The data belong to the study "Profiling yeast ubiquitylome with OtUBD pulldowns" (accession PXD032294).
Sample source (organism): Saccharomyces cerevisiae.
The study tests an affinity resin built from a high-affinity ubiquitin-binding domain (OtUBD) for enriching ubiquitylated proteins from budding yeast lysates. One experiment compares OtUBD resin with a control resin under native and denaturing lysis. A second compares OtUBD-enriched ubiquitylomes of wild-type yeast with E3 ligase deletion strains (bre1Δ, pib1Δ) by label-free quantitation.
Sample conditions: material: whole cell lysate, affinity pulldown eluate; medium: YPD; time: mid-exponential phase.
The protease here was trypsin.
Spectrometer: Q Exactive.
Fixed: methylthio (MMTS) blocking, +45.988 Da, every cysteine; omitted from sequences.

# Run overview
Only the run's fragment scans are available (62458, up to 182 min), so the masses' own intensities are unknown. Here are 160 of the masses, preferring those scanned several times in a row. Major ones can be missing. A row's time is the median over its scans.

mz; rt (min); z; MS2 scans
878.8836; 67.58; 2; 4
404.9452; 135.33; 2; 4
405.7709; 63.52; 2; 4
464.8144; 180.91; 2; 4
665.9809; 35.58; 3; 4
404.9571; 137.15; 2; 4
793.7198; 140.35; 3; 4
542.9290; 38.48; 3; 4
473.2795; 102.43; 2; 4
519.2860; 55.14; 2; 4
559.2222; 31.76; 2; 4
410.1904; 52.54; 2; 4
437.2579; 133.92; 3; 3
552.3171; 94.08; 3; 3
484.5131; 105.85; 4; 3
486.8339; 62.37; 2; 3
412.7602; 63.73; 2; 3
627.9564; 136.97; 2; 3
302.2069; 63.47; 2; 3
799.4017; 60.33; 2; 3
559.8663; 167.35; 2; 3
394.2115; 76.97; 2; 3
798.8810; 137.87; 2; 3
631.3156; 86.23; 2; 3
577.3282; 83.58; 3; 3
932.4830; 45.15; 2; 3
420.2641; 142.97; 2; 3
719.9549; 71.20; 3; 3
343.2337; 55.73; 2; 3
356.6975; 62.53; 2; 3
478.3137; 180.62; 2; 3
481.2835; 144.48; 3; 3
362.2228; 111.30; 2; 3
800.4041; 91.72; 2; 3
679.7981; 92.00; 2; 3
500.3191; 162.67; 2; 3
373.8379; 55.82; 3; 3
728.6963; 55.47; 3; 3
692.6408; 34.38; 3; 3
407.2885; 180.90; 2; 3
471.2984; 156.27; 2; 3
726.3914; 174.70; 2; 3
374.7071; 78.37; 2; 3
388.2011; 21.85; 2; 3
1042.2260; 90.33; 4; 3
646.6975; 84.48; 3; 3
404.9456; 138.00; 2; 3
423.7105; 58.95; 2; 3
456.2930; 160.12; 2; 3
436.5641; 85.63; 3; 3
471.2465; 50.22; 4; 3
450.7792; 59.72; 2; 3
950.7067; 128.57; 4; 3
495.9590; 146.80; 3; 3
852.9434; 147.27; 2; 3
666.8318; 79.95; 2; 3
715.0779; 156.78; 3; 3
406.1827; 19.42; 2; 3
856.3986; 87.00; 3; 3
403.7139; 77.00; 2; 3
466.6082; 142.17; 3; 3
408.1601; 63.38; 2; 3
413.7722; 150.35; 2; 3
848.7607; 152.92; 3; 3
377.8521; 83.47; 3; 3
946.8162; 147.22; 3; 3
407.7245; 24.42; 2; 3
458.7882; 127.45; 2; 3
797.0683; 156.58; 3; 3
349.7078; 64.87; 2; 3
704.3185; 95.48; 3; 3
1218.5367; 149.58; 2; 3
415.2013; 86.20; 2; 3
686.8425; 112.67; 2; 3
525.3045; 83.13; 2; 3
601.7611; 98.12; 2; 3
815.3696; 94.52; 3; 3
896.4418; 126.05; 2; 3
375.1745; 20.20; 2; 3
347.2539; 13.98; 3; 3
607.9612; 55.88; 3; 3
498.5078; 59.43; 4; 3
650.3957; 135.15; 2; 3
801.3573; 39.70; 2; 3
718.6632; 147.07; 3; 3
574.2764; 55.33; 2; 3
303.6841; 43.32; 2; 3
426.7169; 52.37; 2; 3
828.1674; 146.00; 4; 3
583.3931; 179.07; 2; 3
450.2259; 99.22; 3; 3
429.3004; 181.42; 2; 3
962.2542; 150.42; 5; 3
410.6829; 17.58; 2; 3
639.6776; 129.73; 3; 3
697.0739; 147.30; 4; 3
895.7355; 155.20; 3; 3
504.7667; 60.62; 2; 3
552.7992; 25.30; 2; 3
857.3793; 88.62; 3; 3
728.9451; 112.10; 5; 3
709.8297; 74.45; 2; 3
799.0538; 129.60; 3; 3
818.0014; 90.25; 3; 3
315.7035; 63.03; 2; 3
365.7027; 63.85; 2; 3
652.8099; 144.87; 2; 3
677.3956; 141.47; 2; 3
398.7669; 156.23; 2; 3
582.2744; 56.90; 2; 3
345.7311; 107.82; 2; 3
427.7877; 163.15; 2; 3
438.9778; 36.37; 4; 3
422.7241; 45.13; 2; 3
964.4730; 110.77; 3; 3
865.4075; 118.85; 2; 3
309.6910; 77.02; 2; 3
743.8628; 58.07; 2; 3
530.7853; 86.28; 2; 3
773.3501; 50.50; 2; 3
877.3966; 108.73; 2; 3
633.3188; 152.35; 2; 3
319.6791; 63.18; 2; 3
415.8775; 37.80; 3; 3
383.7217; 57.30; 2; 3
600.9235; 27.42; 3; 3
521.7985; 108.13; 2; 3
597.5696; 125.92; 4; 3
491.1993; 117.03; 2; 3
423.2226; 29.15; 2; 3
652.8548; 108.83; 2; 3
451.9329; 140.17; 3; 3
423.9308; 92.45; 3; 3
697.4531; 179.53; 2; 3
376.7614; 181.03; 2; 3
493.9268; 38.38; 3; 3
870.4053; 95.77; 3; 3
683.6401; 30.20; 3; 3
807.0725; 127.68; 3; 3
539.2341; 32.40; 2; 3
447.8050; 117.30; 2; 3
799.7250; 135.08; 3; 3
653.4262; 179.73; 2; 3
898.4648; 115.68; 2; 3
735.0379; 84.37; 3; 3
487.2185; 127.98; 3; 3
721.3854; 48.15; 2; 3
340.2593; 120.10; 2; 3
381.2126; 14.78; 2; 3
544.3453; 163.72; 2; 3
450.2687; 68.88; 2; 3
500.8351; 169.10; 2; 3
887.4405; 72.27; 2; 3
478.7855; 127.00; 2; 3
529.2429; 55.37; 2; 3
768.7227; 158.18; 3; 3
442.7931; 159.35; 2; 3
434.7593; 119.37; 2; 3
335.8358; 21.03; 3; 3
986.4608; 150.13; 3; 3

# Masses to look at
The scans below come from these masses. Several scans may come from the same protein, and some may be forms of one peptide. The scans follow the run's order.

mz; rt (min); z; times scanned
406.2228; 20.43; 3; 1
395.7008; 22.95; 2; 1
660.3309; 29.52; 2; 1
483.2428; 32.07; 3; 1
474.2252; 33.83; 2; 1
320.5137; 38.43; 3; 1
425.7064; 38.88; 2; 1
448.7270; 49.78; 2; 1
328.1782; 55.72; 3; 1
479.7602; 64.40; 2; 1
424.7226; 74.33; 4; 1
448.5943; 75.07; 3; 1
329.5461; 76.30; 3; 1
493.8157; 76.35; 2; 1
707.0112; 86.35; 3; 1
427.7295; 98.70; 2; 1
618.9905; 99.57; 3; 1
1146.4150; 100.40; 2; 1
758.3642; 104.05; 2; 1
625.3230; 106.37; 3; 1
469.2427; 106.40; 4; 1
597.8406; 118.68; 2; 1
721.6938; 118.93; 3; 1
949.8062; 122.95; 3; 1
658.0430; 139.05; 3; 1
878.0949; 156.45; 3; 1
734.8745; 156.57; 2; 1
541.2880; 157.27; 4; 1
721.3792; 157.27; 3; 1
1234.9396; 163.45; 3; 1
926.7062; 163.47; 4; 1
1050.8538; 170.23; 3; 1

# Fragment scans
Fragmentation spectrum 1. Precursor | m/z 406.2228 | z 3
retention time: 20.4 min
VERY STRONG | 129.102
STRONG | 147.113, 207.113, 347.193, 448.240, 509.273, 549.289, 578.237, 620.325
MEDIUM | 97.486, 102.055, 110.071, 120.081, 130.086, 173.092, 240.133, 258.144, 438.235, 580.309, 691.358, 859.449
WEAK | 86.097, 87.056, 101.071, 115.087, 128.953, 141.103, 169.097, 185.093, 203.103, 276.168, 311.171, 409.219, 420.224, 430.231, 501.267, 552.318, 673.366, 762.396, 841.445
Best match: QTKPAAATTAEK
Estimated probability: 0.99
From: Flavoprotein-like protein YCP4 (YCP4, P25349)
Peak labels: 147.113 = y1, 347.193 = y3, 448.240 = y4, 549.289 = y5, 620.325 = y6, 691.358 = y7, 762.396 = y8, 859.449 = y9, 430.231 = y9++, 129.102 = y1-H2O, 130.086 = y1-NH3, 258.144 = y2-H2O, 841.445 = y9-H2O, 438.235 = b4-NH3, 509.273 = b5-NH3, 580.309 = b6-NH3, 101.071 = a1, 141.103 = internal PA-CO, 169.097 = internal PA, 173.092 = internal AT, 185.093 = internal TT-H2O, 203.103 = internal TT, 240.133 = internal PAA, 311.171 = internal PAAA, 102.055 = imm(E)

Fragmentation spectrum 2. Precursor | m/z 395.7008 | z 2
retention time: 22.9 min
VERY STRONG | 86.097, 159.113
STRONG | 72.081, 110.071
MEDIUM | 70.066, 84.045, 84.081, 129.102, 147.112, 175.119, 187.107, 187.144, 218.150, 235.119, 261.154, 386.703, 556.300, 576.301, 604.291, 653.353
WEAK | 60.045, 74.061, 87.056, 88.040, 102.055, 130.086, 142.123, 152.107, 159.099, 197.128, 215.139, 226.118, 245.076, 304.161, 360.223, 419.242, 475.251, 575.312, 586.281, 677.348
Best match: SVEDVNK
Estimated probability: 0.99
From: Serine/threonine-protein phosphatase 2B catalytic subunit A1 (CNA1, P23287)
Peak labels: 147.112 = y1, 261.154 = y2, 360.223 = y3, 475.251 = y4, 604.291 = y5, 187.107 = b2, 129.102 = y1-H2O, 130.086 = y1-NH3, 586.281 = y5-H2O, 60.045 = a1, 159.113 = a2, 72.081 = imm(V), 84.045 = imm(E-H2O), 84.081 = imm(K-NH3), 87.056 = imm(N), 88.040 = imm(D), 102.055 = imm(E)

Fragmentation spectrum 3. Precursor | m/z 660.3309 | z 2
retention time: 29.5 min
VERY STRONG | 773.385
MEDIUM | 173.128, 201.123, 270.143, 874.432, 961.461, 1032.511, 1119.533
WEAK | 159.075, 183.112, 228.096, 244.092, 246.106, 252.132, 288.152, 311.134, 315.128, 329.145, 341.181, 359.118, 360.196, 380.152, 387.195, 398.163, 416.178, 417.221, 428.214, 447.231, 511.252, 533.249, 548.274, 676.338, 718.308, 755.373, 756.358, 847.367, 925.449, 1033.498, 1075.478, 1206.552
Best match: ISSASTPQTSQGR
Estimated probability: 0.99
From: LAS seventeen-binding protein 3 (LSB3, P43603)
Peak labels: 360.196 = y3, 447.231 = y4, 548.274 = y5, 676.338 = y6, 773.385 = y7, 387.195 = y7++, 874.432 = y8, 961.461 = y9, 1032.511 = y10, 1119.533 = y11, 1206.552 = y12, 201.123 = b2, 288.152 = b3, 755.373 = y7-H2O, 756.358 = y7-NH3, 183.112 = b2-H2O, 270.143 = b3-H2O, 341.181 = b4-H2O, 428.214 = b5-H2O, 173.128 = a2, 159.075 = internal SA, 228.096 = internal SSA-H2O, 246.106 = internal SSA

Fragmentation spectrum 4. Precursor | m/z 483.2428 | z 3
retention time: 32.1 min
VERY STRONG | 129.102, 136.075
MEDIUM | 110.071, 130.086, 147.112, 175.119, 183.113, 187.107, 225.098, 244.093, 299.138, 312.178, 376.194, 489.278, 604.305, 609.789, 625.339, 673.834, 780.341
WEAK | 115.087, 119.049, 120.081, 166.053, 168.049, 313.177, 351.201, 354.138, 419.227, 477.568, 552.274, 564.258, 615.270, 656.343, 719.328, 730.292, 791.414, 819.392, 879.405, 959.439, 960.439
Best match: TKDREVDDLSNR
Estimated probability: 0.99
From: LAS seventeen-binding protein 3 (LSB3, P43603)
Peak labels: 175.119 = y1, 376.194 = y3, 489.278 = y4, 604.305 = y5, 719.328 = y6, 552.274 = y9++, 609.789 = y10++, 673.834 = y11++, 959.439 = b8, 477.568 = p-NH3+++

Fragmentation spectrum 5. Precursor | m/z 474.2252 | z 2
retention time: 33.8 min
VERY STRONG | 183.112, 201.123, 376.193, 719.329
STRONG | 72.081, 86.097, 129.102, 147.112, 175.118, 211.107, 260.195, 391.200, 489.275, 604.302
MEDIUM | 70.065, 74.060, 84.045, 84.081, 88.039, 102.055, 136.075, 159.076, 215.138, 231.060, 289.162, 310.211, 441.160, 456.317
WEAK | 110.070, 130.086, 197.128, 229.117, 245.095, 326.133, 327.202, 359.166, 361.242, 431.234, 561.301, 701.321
Compared with scan 4, the neutral mass is about 500.27 Da lighter. Recurring here: that scan's y1, y3, y4, y5 and y6.
Best match: EVDDLSNR
Estimated probability: 0.99
From: LAS seventeen-binding protein 3 (LSB3, P43603)
Peak labels: 175.118 = y1, 289.162 = y2, 376.193 = y3, 489.275 = y4, 604.302 = y5, 719.329 = y6, 229.117 = b2, 359.166 = y3-NH3, 701.321 = y6-H2O, 211.107 = b2-H2O, 326.133 = b3-H2O, 441.160 = b4-H2O, 102.055 = a1, 201.123 = a2, 231.060 = internal DD, 72.081 = imm(V), 84.045 = imm(E-H2O), 86.097 = imm(L/I), 88.039 = imm(D)

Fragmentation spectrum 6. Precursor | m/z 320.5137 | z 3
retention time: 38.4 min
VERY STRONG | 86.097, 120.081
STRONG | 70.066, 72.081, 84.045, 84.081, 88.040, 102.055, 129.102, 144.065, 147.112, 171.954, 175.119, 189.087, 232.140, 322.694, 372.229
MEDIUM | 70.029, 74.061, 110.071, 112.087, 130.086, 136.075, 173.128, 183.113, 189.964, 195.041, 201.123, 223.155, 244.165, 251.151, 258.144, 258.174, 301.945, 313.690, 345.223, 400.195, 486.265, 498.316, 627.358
Best match: DTVEALRR
Estimated probability: 0.98
From: Uncharacterized protein YMR160W (YMR160W, Q03823)
Peak labels: 175.119 = y1, 258.174 = y4++, 322.694 = y5++, 372.229 = y6++, 498.316 = y4-NH3, 627.358 = y5-NH3, 313.690 = y5-H2O++, 88.040 = a1, 189.087 = a2, 72.081 = imm(V), 74.061 = imm(T), 84.045 = imm(E-H2O), 86.097 = imm(L/I), 102.055 = imm(E), 112.087 = imm(R-NH3)

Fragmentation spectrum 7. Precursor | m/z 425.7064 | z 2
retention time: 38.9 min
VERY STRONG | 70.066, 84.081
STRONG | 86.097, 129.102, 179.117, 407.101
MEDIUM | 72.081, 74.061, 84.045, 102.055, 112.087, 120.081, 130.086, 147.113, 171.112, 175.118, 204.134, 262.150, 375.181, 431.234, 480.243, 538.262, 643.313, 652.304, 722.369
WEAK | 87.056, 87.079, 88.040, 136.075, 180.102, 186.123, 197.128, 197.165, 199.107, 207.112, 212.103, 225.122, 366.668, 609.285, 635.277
Best match: TPNFESR
Estimated probability: 0.99
From: Uncharacterized protein YMR160W (YMR160W, Q03823)
Peak labels: 175.118 = y1, 262.150 = y2, 538.262 = y4, 652.304 = y5, 375.181 = y6++, 199.107 = b2, 635.277 = y5-NH3, 366.668 = y6-NH3++, 74.061 = a1, 171.112 = a2, 70.066 = imm(P), 84.045 = imm(E-H2O), 87.056 = imm(N), 102.055 = imm(E), 112.087 = imm(R-NH3), 120.081 = imm(F)

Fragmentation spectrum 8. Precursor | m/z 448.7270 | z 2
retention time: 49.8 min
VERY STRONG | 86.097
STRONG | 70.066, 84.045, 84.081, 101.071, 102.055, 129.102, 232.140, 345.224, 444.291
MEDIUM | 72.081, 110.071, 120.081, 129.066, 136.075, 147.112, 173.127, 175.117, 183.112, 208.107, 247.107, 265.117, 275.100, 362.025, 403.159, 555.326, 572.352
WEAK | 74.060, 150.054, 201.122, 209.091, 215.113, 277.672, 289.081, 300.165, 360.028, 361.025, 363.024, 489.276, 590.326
Best match: none found

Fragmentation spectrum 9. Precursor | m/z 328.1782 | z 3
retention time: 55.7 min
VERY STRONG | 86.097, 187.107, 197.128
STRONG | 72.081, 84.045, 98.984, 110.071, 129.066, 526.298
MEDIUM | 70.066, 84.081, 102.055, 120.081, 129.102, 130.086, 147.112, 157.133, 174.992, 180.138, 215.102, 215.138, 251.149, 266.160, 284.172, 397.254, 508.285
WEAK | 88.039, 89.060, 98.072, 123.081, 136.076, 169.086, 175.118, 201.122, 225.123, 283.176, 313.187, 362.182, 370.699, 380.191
Best match: EIDVELHK
Estimated probability: 0.99
From: General transcriptional corepressor TUP1 (TUP1, P16649)
Peak labels: 147.112 = y1, 284.172 = y2, 397.254 = y3, 526.298 = y4, 313.187 = y5++, 370.699 = y6++, 129.102 = y1-H2O, 130.086 = y1-NH3, 266.160 = y2-H2O, 508.285 = y4-H2O, 362.182 = y6-NH3++, 225.123 = b2-H2O, 102.055 = a1, 215.138 = a2, 380.191 = internal ELH, 72.081 = imm(V), 84.045 = imm(E-H2O), 84.081 = imm(K-NH3), 86.097 = imm(L/I), 88.039 = imm(D), 110.071 = imm(H)

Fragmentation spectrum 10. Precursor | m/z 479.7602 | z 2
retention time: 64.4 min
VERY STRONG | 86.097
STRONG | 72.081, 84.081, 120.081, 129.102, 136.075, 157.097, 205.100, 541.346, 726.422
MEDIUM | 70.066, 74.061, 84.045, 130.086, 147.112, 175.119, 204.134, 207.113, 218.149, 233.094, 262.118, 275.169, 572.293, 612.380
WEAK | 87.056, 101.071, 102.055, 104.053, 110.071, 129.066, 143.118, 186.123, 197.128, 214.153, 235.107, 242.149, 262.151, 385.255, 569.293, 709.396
Best match: TMNAGVLPR
Estimated probability: 0.99
From: Serine/threonine-protein phosphatase 2B catalytic subunit A1 (CNA1, P23287)
Peak labels: 175.119 = y1, 385.255 = y3, 541.346 = y5, 612.380 = y6, 726.422 = y7, 233.094 = b2, 709.396 = y7-NH3, 74.061 = a1, 205.100 = a2, 101.071 = internal AG-CO, 129.066 = internal AG, 129.102 = internal GV-CO, 157.097 = internal GV, 70.066 = imm(P), 72.081 = imm(V), 86.097 = imm(L/I), 87.056 = imm(N), 104.053 = imm(M)

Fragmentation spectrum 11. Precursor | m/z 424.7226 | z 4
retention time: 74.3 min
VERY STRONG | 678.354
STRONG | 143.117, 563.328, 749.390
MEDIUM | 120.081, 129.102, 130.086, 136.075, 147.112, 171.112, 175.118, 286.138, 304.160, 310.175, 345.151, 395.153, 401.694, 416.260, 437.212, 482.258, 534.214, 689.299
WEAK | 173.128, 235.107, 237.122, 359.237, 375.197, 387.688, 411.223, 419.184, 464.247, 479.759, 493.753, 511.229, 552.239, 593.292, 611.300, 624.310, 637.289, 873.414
Best match: VHDAEHIAIVEATYK
Estimated probability: 0.99
From: Phosphoribosylglycinamide formyltransferase (ADE8, P04161)
Peak labels: 147.112 = y1, 310.175 = y2, 411.223 = y3, 482.258 = y4, 611.300 = y5, 552.239 = b5, 689.299 = b6, 345.151 = b6++, 401.694 = b7++, 873.414 = b8, 437.212 = b8++, 493.753 = b9++, 129.102 = y1-H2O, 130.086 = y1-NH3, 464.247 = y4-H2O, 593.292 = y5-H2O, 136.075 = imm(Y)

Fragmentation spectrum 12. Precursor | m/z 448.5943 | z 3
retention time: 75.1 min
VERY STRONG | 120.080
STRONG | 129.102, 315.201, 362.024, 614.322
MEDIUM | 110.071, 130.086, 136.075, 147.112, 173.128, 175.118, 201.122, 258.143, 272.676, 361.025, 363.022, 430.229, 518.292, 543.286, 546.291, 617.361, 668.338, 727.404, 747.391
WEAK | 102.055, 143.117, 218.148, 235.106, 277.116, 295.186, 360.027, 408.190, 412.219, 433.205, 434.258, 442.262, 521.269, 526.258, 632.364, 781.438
Best match: VKEFLIANNPAK
Estimated probability: 0.99
From: tRNA (32-2'-O)-methyltransferase regulator TRM732 (TRM732, Q03496)
Peak labels: 147.112 = y1, 218.148 = y2, 315.201 = y3, 543.286 = y5, 614.322 = y6, 727.404 = y7, 617.361 = b5, 129.102 = y1-H2O, 130.086 = y1-NH3, 201.122 = y2-NH3, 412.219 = y4-NH3, 526.258 = y5-NH3, 258.143 = internal KE, 277.116 = internal EF, 518.292 = internal KEFL, 102.055 = imm(E), 120.080 = imm(F)

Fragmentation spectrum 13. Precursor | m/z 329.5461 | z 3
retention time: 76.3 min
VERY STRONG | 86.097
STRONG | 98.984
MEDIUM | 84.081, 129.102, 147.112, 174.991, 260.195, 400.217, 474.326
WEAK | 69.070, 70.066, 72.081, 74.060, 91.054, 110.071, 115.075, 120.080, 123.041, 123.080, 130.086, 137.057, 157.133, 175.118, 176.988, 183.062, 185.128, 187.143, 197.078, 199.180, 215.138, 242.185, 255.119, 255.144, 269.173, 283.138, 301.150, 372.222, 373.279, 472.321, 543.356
Best match: KGDVITILK
Estimated probability: 0.99
From: LAS seventeen-binding protein 3 (LSB3, P43603) (or a close relative)
Peak labels: 147.112 = y1, 74.060 = y1++, 260.195 = y2, 373.279 = y3, 187.143 = y3++, 474.326 = y4, 301.150 = b3, 400.217 = b4, 129.102 = y1-H2O, 130.086 = y1-NH3, 242.185 = y2-H2O, 283.138 = b3-H2O, 372.222 = a4, 215.138 = internal IT, 72.081 = imm(V), 84.081 = imm(K-NH3), 86.097 = imm(L/I)

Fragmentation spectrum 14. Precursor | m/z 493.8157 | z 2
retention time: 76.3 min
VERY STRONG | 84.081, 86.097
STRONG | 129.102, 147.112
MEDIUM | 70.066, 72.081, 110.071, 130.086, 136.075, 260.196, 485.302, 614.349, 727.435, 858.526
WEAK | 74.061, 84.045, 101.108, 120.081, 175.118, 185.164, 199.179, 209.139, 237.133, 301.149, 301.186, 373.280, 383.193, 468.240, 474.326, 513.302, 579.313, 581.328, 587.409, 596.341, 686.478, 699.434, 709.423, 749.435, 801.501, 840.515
Same neutral mass as scan 13, at another charge and at about the same time. Recurring here: that scan's b3, y1, y2, y3 and y4.
Best match: KGDVITILK
Estimated probability: 0.99
From: LAS seventeen-binding protein 3 (LSB3, P43603) (or a close relative)
Peak labels: 147.112 = y1, 260.196 = y2, 373.280 = y3, 474.326 = y4, 587.409 = y5, 686.478 = y6, 801.501 = y7, 858.526 = y8, 301.149 = b3, 513.302 = b5, 614.349 = b6, 727.435 = b7, 840.515 = b8, 129.102 = y1-H2O, 130.086 = y1-NH3, 383.193 = b4-NH3, 596.341 = b6-H2O, 709.423 = b7-H2O, 101.108 = a1, 699.434 = a7, 485.302 = p-NH3++, 72.081 = imm(V), 74.061 = imm(T), 84.081 = imm(K-NH3), 86.097 = imm(L/I)

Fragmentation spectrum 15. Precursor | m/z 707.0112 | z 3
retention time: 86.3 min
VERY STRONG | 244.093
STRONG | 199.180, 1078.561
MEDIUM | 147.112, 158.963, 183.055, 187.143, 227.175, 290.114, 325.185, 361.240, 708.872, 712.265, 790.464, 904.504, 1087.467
Best match: GADMNDVHSISSNSTLQTIK at M+1
Estimated probability: 0.90
From: Uncharacterized transporter YNL095C (YNL095C, P53932)
Peak labels: 147.112 = y1, 361.240 = y3, 790.464 = y7, 904.504 = y8, 1078.561 = y10, 244.093 = b3

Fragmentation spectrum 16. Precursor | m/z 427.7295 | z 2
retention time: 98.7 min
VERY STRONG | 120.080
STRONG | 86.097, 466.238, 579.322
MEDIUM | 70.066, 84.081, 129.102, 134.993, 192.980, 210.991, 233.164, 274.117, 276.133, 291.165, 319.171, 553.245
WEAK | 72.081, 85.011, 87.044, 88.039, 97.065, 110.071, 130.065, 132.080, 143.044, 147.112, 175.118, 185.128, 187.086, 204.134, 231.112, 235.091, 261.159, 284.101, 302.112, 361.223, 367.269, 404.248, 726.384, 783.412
Best match: AGFLFSGR
Estimated probability: 0.99
From: LAS seventeen-binding protein 3 (LSB3, P43603) (or a close relative)
Peak labels: 175.118 = y1, 319.171 = y3, 466.238 = y4, 579.322 = y5, 726.384 = y6, 783.412 = y7, 276.133 = b3, 233.164 = internal FL-CO, 261.159 = internal FL, 86.097 = imm(L/I), 120.080 = imm(F)

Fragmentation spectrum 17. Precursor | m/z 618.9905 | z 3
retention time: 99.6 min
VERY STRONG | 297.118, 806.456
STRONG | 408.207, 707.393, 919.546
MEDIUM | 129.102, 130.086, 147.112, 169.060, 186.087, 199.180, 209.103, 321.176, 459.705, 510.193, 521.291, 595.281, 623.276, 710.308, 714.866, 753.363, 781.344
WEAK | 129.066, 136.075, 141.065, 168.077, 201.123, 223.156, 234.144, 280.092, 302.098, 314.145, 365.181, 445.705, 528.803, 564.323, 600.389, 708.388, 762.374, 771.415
Best match: QGQLGEDAHIVSVISSSK
Estimated probability: 0.99
From: Phosphoribosylglycinamide formyltransferase (ADE8, P04161)
Peak labels: 147.112 = y1, 234.144 = y2, 321.176 = y3, 408.207 = y4, 521.291 = y5, 707.393 = y7, 806.456 = y8, 919.546 = y9, 528.803 = y10++, 564.323 = y11++, 714.866 = y14++, 771.415 = y15++, 186.087 = b2, 314.145 = b3, 129.102 = y1-H2O, 130.086 = y1-NH3, 168.077 = b2-H2O, 169.060 = b2-NH3, 297.118 = b3-NH3, 595.281 = b6-H2O, 710.308 = b7-H2O, 781.344 = b8-H2O, 459.705 = b9-H2O++, 201.123 = internal IS, 209.103 = internal AH, 302.098 = internal GED

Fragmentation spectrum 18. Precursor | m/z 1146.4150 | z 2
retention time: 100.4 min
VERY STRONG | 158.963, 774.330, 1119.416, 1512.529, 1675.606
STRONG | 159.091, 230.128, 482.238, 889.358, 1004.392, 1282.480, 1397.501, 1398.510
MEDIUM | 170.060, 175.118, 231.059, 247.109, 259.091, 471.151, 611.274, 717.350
Best match: WADDEYDDYDDDYESGYR
Estimated probability: 0.99
From: LAS seventeen-binding protein 3 (LSB3, P43603)
Peak labels: 175.118 = y1, 482.238 = y4, 611.274 = y5, 774.330 = y6, 889.358 = y7, 1004.392 = y8, 1119.416 = y9, 1282.480 = y10, 1397.501 = y11, 1512.529 = y12, 1675.606 = y13, 230.128 = a2, 231.059 = internal DD, 159.091 = imm(W), 1398.510 = y11 13C

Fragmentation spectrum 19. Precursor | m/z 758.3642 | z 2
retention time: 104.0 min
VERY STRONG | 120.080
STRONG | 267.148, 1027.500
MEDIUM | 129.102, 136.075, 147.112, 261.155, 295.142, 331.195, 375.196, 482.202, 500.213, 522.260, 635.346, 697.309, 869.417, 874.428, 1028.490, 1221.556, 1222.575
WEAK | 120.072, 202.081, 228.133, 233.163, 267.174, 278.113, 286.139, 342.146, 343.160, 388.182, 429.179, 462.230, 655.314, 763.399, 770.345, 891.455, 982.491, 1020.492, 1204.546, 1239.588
Best match: FFSNEQQLFNNK
Estimated probability: 0.99
From: Uncharacterized transporter YNL095C (YNL095C, P53932)
Peak labels: 147.112 = y1, 261.155 = y2, 375.196 = y3, 522.260 = y4, 635.346 = y5, 763.399 = y6, 891.455 = y7, 1020.492 = y8, 1221.556 = y10, 295.142 = b2, 129.102 = y1-H2O, 874.428 = y7-NH3, 1204.546 = y10-NH3, 267.148 = a2, 202.081 = internal SN, 120.080 = imm(F)

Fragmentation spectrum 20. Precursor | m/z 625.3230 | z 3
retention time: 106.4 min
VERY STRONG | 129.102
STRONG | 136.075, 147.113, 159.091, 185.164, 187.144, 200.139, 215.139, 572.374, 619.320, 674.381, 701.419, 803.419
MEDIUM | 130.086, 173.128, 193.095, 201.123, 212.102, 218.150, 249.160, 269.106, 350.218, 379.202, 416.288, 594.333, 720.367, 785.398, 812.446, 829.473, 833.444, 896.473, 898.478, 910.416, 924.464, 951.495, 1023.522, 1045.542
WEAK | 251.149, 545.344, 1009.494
Best match: VLHMLSENFEEEIRK
Estimated probability: 0.99
From: tRNA (32-2'-O)-methyltransferase regulator TRM732 (TRM732, Q03496)
Peak labels: 147.113 = y1, 545.344 = y4, 674.381 = y5, 803.419 = y6, 350.218 = b3, 594.333 = b5, 924.464 = b8, 129.102 = y1-H2O, 130.086 = y1-NH3, 200.139 = y3-NH3++, 185.164 = a2, 619.320 = p-H2O+++

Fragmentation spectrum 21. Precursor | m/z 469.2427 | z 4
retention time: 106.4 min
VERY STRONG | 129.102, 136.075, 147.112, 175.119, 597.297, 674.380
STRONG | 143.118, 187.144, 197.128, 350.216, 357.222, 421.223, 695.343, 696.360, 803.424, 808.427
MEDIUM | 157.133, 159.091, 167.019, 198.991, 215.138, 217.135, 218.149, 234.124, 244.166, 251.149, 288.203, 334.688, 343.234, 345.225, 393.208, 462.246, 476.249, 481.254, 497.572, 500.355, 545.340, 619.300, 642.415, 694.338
Same neutral mass as scan 20, at another charge and at about the same time. The peaks in common include that scan's b3, y1, y4, y5 and y6.
Best match: VLHMLSENFEEEIRK
Estimated probability: 0.99
From: tRNA (32-2'-O)-methyltransferase regulator TRM732 (TRM732, Q03496)
Peak labels: 147.112 = y1, 545.340 = y4, 674.380 = y5, 803.424 = y6, 597.297 = y9++, 350.216 = b3, 481.254 = b4, 129.102 = y1-H2O, 393.208 = y6-H2O++

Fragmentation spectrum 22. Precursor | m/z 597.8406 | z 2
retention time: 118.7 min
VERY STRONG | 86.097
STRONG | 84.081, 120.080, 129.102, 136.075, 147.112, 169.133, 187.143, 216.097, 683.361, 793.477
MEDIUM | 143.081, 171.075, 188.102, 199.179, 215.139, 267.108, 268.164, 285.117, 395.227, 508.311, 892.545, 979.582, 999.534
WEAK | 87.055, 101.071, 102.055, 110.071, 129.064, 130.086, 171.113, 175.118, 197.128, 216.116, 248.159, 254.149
Best match: NTSVTALIFTK
Estimated probability: 0.99
From: tRNA (32-2'-O)-methyltransferase regulator TRM732 (TRM732, Q03496)
Peak labels: 147.112 = y1, 248.159 = y2, 395.227 = y3, 508.311 = y4, 793.477 = y7, 892.545 = y8, 979.582 = y9, 216.097 = b2, 129.102 = y1-H2O, 130.086 = y1-NH3, 285.117 = b3-H2O, 87.055 = a1, 188.102 = a2, 84.081 = imm(K-NH3), 86.097 = imm(L/I), 120.080 = imm(F)

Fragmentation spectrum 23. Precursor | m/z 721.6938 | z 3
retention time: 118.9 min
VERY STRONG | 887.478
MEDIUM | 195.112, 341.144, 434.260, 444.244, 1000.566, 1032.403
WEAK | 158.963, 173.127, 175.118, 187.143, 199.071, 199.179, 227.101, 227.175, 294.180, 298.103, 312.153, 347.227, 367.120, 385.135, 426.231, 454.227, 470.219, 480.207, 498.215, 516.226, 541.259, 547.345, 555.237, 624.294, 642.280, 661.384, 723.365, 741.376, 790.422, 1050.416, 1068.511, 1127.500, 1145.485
Best match: EGESLGSSSESLLPENISTVK
Estimated probability: 0.90
From: Uncharacterized protein YMR160W (YMR160W, Q03823)
Peak labels: 347.227 = y3, 434.260 = y4, 547.345 = y5, 661.384 = y6, 790.422 = y7, 887.478 = y8, 444.244 = y8++, 1000.566 = y9, 516.226 = b5, 1050.416 = b11, 298.103 = b3-H2O, 385.135 = b4-H2O, 498.215 = b5-H2O, 555.237 = b6-H2O, 1032.403 = b11-H2O, 1145.485 = b12-H2O, 199.179 = internal LL-CO, 227.101 = internal PE, 227.175 = internal LL, 341.144 = internal PEN, 454.227 = internal LPEN, 541.259 = internal PENIS

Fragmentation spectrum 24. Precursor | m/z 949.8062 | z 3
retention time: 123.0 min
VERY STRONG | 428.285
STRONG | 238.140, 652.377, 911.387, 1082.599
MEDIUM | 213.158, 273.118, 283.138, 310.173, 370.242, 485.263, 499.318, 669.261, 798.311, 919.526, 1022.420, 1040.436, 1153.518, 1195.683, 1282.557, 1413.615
Best match: KLGAPGQPGLYINQQELELEEDDYK
Estimated probability: 0.99
From: Transposon Ty1-OR Gag-Pol polyprotein (TY1B-OR, Q92393) (or a close relative)
Peak labels: 310.173 = y2, 669.261 = y5, 798.311 = y6, 911.387 = y7, 1040.436 = y8, 1153.518 = y9, 1282.557 = y10, 370.242 = b4, 652.377 = b7, 919.526 = b10, 1082.599 = b11, 1195.683 = b12, 1022.420 = y8-H2O, 283.138 = internal PGQ

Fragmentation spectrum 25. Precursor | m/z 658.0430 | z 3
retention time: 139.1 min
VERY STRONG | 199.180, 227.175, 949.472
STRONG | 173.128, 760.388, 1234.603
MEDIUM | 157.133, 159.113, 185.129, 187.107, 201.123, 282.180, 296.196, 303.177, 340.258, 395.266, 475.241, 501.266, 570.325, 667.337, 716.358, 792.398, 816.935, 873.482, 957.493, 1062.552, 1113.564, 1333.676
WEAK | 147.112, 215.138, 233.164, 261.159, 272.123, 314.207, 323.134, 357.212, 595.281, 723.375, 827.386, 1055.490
Best match: IIIISVVGDLPEKYEQR
Estimated probability: 0.99
From: Uncharacterized protein YMR160W (YMR160W, Q03823)
Peak labels: 303.177 = y2, 595.281 = y4, 723.375 = y5, 949.472 = y7, 475.241 = y7++, 1062.552 = y8, 1234.603 = y10, 1333.676 = y11, 667.337 = y11++, 760.388 = y13++, 816.935 = y14++, 227.175 = b2, 340.258 = b3, 199.180 = a2, 159.113 = internal SV-CO, 173.128 = internal IS-CO, 187.107 = internal SV, 201.123 = internal IS, 272.123 = internal VGD, 296.196 = internal IIS-H2O, 314.207 = internal IIS

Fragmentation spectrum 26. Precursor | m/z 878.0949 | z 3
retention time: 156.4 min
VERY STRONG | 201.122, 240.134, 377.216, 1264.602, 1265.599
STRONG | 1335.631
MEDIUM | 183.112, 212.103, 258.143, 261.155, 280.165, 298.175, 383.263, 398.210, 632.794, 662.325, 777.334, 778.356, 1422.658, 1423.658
Best match: VTGFPSLITM[+15.9949]FSAPNYLDTYHNK
Estimated probability: 0.90
From: Serine/threonine-protein phosphatase 2B catalytic subunit A1 (CNA1, P23287)
Peak labels: 261.155 = y2, 398.210 = y3, 662.325 = y5, 1264.602 = y10, 632.794 = y10++, 1335.631 = y11, 1422.658 = y12, 201.122 = b2, 258.143 = b3, 183.112 = b2-H2O, 240.134 = b3-H2O, 212.103 = internal PN, 280.165 = internal PSL-H2O, 298.175 = internal PSL, 1265.599 = y10 13C, 1423.658 = y12 13C

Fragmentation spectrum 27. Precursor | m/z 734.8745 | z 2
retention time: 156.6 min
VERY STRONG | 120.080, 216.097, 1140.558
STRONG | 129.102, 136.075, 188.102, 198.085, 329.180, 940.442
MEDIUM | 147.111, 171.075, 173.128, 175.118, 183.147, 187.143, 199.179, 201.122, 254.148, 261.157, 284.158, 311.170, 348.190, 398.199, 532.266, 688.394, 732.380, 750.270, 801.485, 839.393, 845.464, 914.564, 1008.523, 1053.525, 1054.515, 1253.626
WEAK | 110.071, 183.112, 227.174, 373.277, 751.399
Best match: NTLSLTTCTDLLK
Estimated probability: 0.99
From: tRNA (32-2'-O)-methyltransferase regulator TRM732 (TRM732, Q03496)
Peak labels: 147.111 = y1, 373.277 = y3, 839.393 = y7, 940.442 = y8, 1053.525 = y9, 1140.558 = y10, 1253.626 = y11, 216.097 = b2, 329.180 = b3, 129.102 = y1-H2O, 198.085 = b2-H2O, 311.170 = b3-H2O, 398.199 = b4-H2O, 188.102 = a2, 199.179 = internal LL-CO, 227.174 = internal LL
Probably co-isolated: LSFLYLVTGDVNK/2 at m/z 734.91, with 201.122 = b2, 348.190 = b3, 532.266 = y5, 732.380 = y7, 845.464 = y8, 1008.523 = y9

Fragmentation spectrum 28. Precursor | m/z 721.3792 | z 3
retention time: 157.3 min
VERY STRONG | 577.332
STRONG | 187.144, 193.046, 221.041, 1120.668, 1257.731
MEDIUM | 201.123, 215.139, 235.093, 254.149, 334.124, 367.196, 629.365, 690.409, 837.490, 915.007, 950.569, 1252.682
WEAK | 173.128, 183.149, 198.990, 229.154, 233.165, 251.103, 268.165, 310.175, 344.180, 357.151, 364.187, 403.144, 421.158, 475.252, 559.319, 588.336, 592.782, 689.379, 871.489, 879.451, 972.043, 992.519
Best match: ACLSYLAHHGIIFLPLGYK
Estimated probability: 0.99
From: Flavoprotein-like protein YCP4 (YCP4, P25349)
Peak labels: 310.175 = y2, 367.196 = y3, 577.332 = y5, 837.490 = y7, 950.569 = y8, 1120.668 = y10, 1257.731 = y11, 629.365 = y11++, 871.489 = y15++, 915.007 = y16++, 221.041 = b2, 334.124 = b3, 421.158 = b4, 689.379 = y12-NH3++, 403.144 = b4-H2O, 193.046 = a2, 173.128 = internal LS-CO, 201.123 = internal LS, 251.103 = internal SY, 268.165 = internal PLG, 364.187 = internal LSY

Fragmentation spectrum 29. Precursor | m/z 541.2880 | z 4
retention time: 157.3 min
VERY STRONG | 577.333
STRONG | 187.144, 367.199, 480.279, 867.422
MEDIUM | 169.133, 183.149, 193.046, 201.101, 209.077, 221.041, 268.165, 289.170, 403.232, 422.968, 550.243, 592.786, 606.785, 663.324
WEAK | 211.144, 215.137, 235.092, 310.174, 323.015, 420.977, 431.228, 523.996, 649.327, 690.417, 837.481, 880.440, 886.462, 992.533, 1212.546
The same neutral mass as scan 28, at another charge and at about the same time. The peaks in common include scan 28's b2, y2, y3, y5 and y7.
Best match: ACLSYLAHHGIIFLPLGYK
Estimated probability: 0.99
From: Flavoprotein-like protein YCP4 (YCP4, P25349)
Peak labels: 310.174 = y2, 367.199 = y3, 480.279 = y4, 577.333 = y5, 289.170 = y5++, 690.417 = y6, 837.481 = y7, 221.041 = b2, 550.243 = b10++, 1212.546 = b11, 606.785 = b11++, 663.324 = b12++, 193.046 = a2, 183.149 = internal LP-CO, 211.144 = internal LP, 268.165 = internal PLG, 431.228 = internal PLGY

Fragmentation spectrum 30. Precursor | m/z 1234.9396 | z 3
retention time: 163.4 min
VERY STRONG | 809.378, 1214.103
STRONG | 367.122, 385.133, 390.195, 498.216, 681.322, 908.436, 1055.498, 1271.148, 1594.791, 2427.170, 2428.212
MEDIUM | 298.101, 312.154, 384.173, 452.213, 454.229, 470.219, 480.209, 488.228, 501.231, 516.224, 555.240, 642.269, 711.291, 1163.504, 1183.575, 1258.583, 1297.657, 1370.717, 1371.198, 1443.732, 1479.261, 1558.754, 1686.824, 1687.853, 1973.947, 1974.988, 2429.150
Best match: EGESLGSSSESLLPENISTVKDFLQFVQYQNEK
Estimated probability: 0.90
From: Uncharacterized protein YMR160W (YMR160W, Q03823)
Peak labels: 390.195 = y3, 681.322 = y5, 809.378 = y6, 908.436 = y7, 1055.498 = y8, 1183.575 = y9, 1443.732 = y11, 1558.754 = y12, 1686.824 = y13, 1214.103 = y20++, 1370.717 = y23++, 516.224 = b5, 1163.504 = b12, 501.231 = y4-NH3, 298.101 = b3-H2O, 385.133 = b4-H2O, 498.216 = b5-H2O, 555.240 = b6-H2O, 642.269 = b7-H2O, 1258.583 = b13-H2O, 454.229 = internal LPEN

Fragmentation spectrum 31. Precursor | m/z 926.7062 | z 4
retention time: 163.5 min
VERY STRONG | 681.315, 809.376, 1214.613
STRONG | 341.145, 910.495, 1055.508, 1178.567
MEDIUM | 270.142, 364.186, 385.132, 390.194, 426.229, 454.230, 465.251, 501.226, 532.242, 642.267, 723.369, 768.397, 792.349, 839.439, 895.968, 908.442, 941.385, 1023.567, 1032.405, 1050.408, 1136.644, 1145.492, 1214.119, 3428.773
Best match: EGESLGSSSESLLPENISTVKDFLQFVQYQNEK at M+1
Estimated probability: 0.50
Runners-up: EGESLGSSSESLLPEN[+0.9840]ISTVKDFLQFVQYQNEK 0.05
The 1 Da shift has two readings: isotope or deamidation.
From: Uncharacterized protein YMR160W (YMR160W, Q03823), if the peptide is right
Peak labels under the best match: 390.194 = y3, 681.315 = y5, 809.376 = y6, 908.442 = y7, 1055.508 = y8, 1214.119 = y20++, 1050.408 = b11, 501.226 = y4-NH3, 792.349 = y6-NH3, 385.132 = b4-H2O, 642.267 = b7-H2O, 1032.405 = b11-H2O, 1145.492 = b12-H2O, 341.145 = internal PEN, 454.230 = internal LPEN, 1214.613 = y20++ 13C

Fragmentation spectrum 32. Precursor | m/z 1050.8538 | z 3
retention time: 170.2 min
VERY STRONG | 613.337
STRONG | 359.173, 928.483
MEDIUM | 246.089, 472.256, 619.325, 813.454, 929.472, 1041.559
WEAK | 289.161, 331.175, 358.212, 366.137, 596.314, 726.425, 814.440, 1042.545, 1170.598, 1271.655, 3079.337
Best match: NMLIFPLFISDNPDDFTEIDSLPNINR
Estimated probability: 0.90
From: Delta-aminolevulinic acid dehydratase (HEM2, P05373)
Peak labels: 289.161 = y2, 613.337 = y5, 726.425 = y6, 813.454 = y7, 928.483 = y8, 1041.559 = y9, 1170.598 = y10, 1271.655 = y11, 246.089 = b2, 359.173 = b3, 472.256 = b4, 619.325 = b5, 596.314 = y5-NH3, 331.175 = a3, 358.212 = internal MLI

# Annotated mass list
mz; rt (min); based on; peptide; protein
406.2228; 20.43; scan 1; QTKPAAATTAEK; YCP4
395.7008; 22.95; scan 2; SVEDVNK; CNA1
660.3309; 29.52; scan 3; ISSASTPQTSQGR; LSB3
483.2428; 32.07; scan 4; TKDREVDDLSNR; LSB3
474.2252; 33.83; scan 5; EVDDLSNR; LSB3
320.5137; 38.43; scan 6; DTVEALRR; YMR160W
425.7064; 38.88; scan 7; TPNFESR; YMR160W
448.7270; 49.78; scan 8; unlabelled; -
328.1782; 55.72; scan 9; EIDVELHK; TUP1
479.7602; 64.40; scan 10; TMNAGVLPR; CNA1
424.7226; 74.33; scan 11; VHDAEHIAIVEATYK; ADE8
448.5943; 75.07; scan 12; VKEFLIANNPAK; TRM732
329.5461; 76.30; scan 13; KGDVITILK; LSB3 (or a close relative)
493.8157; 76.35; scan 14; KGDVITILK; LSB3 (or a close relative)
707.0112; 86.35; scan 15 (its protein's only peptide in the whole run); GADMNDVHSISSNSTLQTIK at M+1; YNL095C (rests on one peptide)
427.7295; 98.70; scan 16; AGFLFSGR; LSB3 (or a close relative)
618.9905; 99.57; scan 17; QGQLGEDAHIVSVISSSK; ADE8
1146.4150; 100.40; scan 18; WADDEYDDYDDDYESGYR; LSB3
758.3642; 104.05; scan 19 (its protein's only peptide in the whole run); FFSNEQQLFNNK; YNL095C (rests on one peptide)
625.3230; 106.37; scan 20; VLHMLSENFEEEIRK; TRM732
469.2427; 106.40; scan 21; VLHMLSENFEEEIRK; TRM732
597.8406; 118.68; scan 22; NTSVTALIFTK; TRM732
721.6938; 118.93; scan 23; EGESLGSSSESLLPENISTVK; YMR160W
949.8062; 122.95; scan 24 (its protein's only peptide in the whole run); KLGAPGQPGLYINQQELELEEDDYK; TY1B-OR (or a close relative) (rests on one peptide)
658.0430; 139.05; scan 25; IIIISVVGDLPEKYEQR; YMR160W
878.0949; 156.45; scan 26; VTGFPSLITM[+15.9949]FSAPNYLDTYHNK; CNA1
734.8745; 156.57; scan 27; NTLSLTTCTDLLK; TRM732
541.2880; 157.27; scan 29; ACLSYLAHHGIIFLPLGYK; YCP4
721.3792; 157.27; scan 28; ACLSYLAHHGIIFLPLGYK; YCP4
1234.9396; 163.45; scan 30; EGESLGSSSESLLPENISTVKDFLQFVQYQNEK; YMR160W
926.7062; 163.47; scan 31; EGESLGSSSESLLPENISTVKDFLQFVQYQNEK at M+1 (uncertain); YMR160W, if the peptide is right
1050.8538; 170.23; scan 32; NMLIFPLFISDNPDDFTEIDSLPNINR; HEM2

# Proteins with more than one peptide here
- Scans 1, 28 and 29: 2 peptides of Flavoprotein-like protein YCP4 (YCP4, P25349). These scans cover residues 128-146 and 223-234 of its 247 residues.
- Scans 2, 10 and 26: 3 peptides of Serine/threonine-protein phosphatase 2B catalytic subunit A1 (CNA1, P23287). These scans cover residues 237-243, 332-354 and 487-495 of its 553 residues.
- Scans 3, 4, 5, 13, 14, 16 and 18: 6 peptides of LAS seventeen-binding protein 3 (LSB3, P43603). These scans cover residues 57-64, 337-354, 362-373, 379-391 and 423-431 of its 459 residues. 2 of the peptides could also come from a close relative.
- Scans 6, 7, 23, 25 and 30: 5 peptides of Uncharacterized protein YMR160W (YMR160W, Q03823). These scans cover residues 247-263, 534-540, 625-657 and 765-772 of its 816 residues. Scan 31 may belong here too.
- Scans 11 and 17: 2 peptides of Phosphoribosylglycinamide formyltransferase (ADE8, P04161). These scans cover residues 24-41 and 193-207 of its 214 residues.
- Scans 12, 20, 21, 22 and 27: 4 peptides of tRNA (32-2'-O)-methyltransferase regulator TRM732 (TRM732, Q03496). These scans cover residues 17-28, 947-961, 1150-1162 and 1263-1273 of its 1420 residues.
- Scans 15 and 19: 2 peptides of Uncharacterized transporter YNL095C (YNL095C, P53932). These scans cover residues 204-215 and 390-409 of its 642 residues.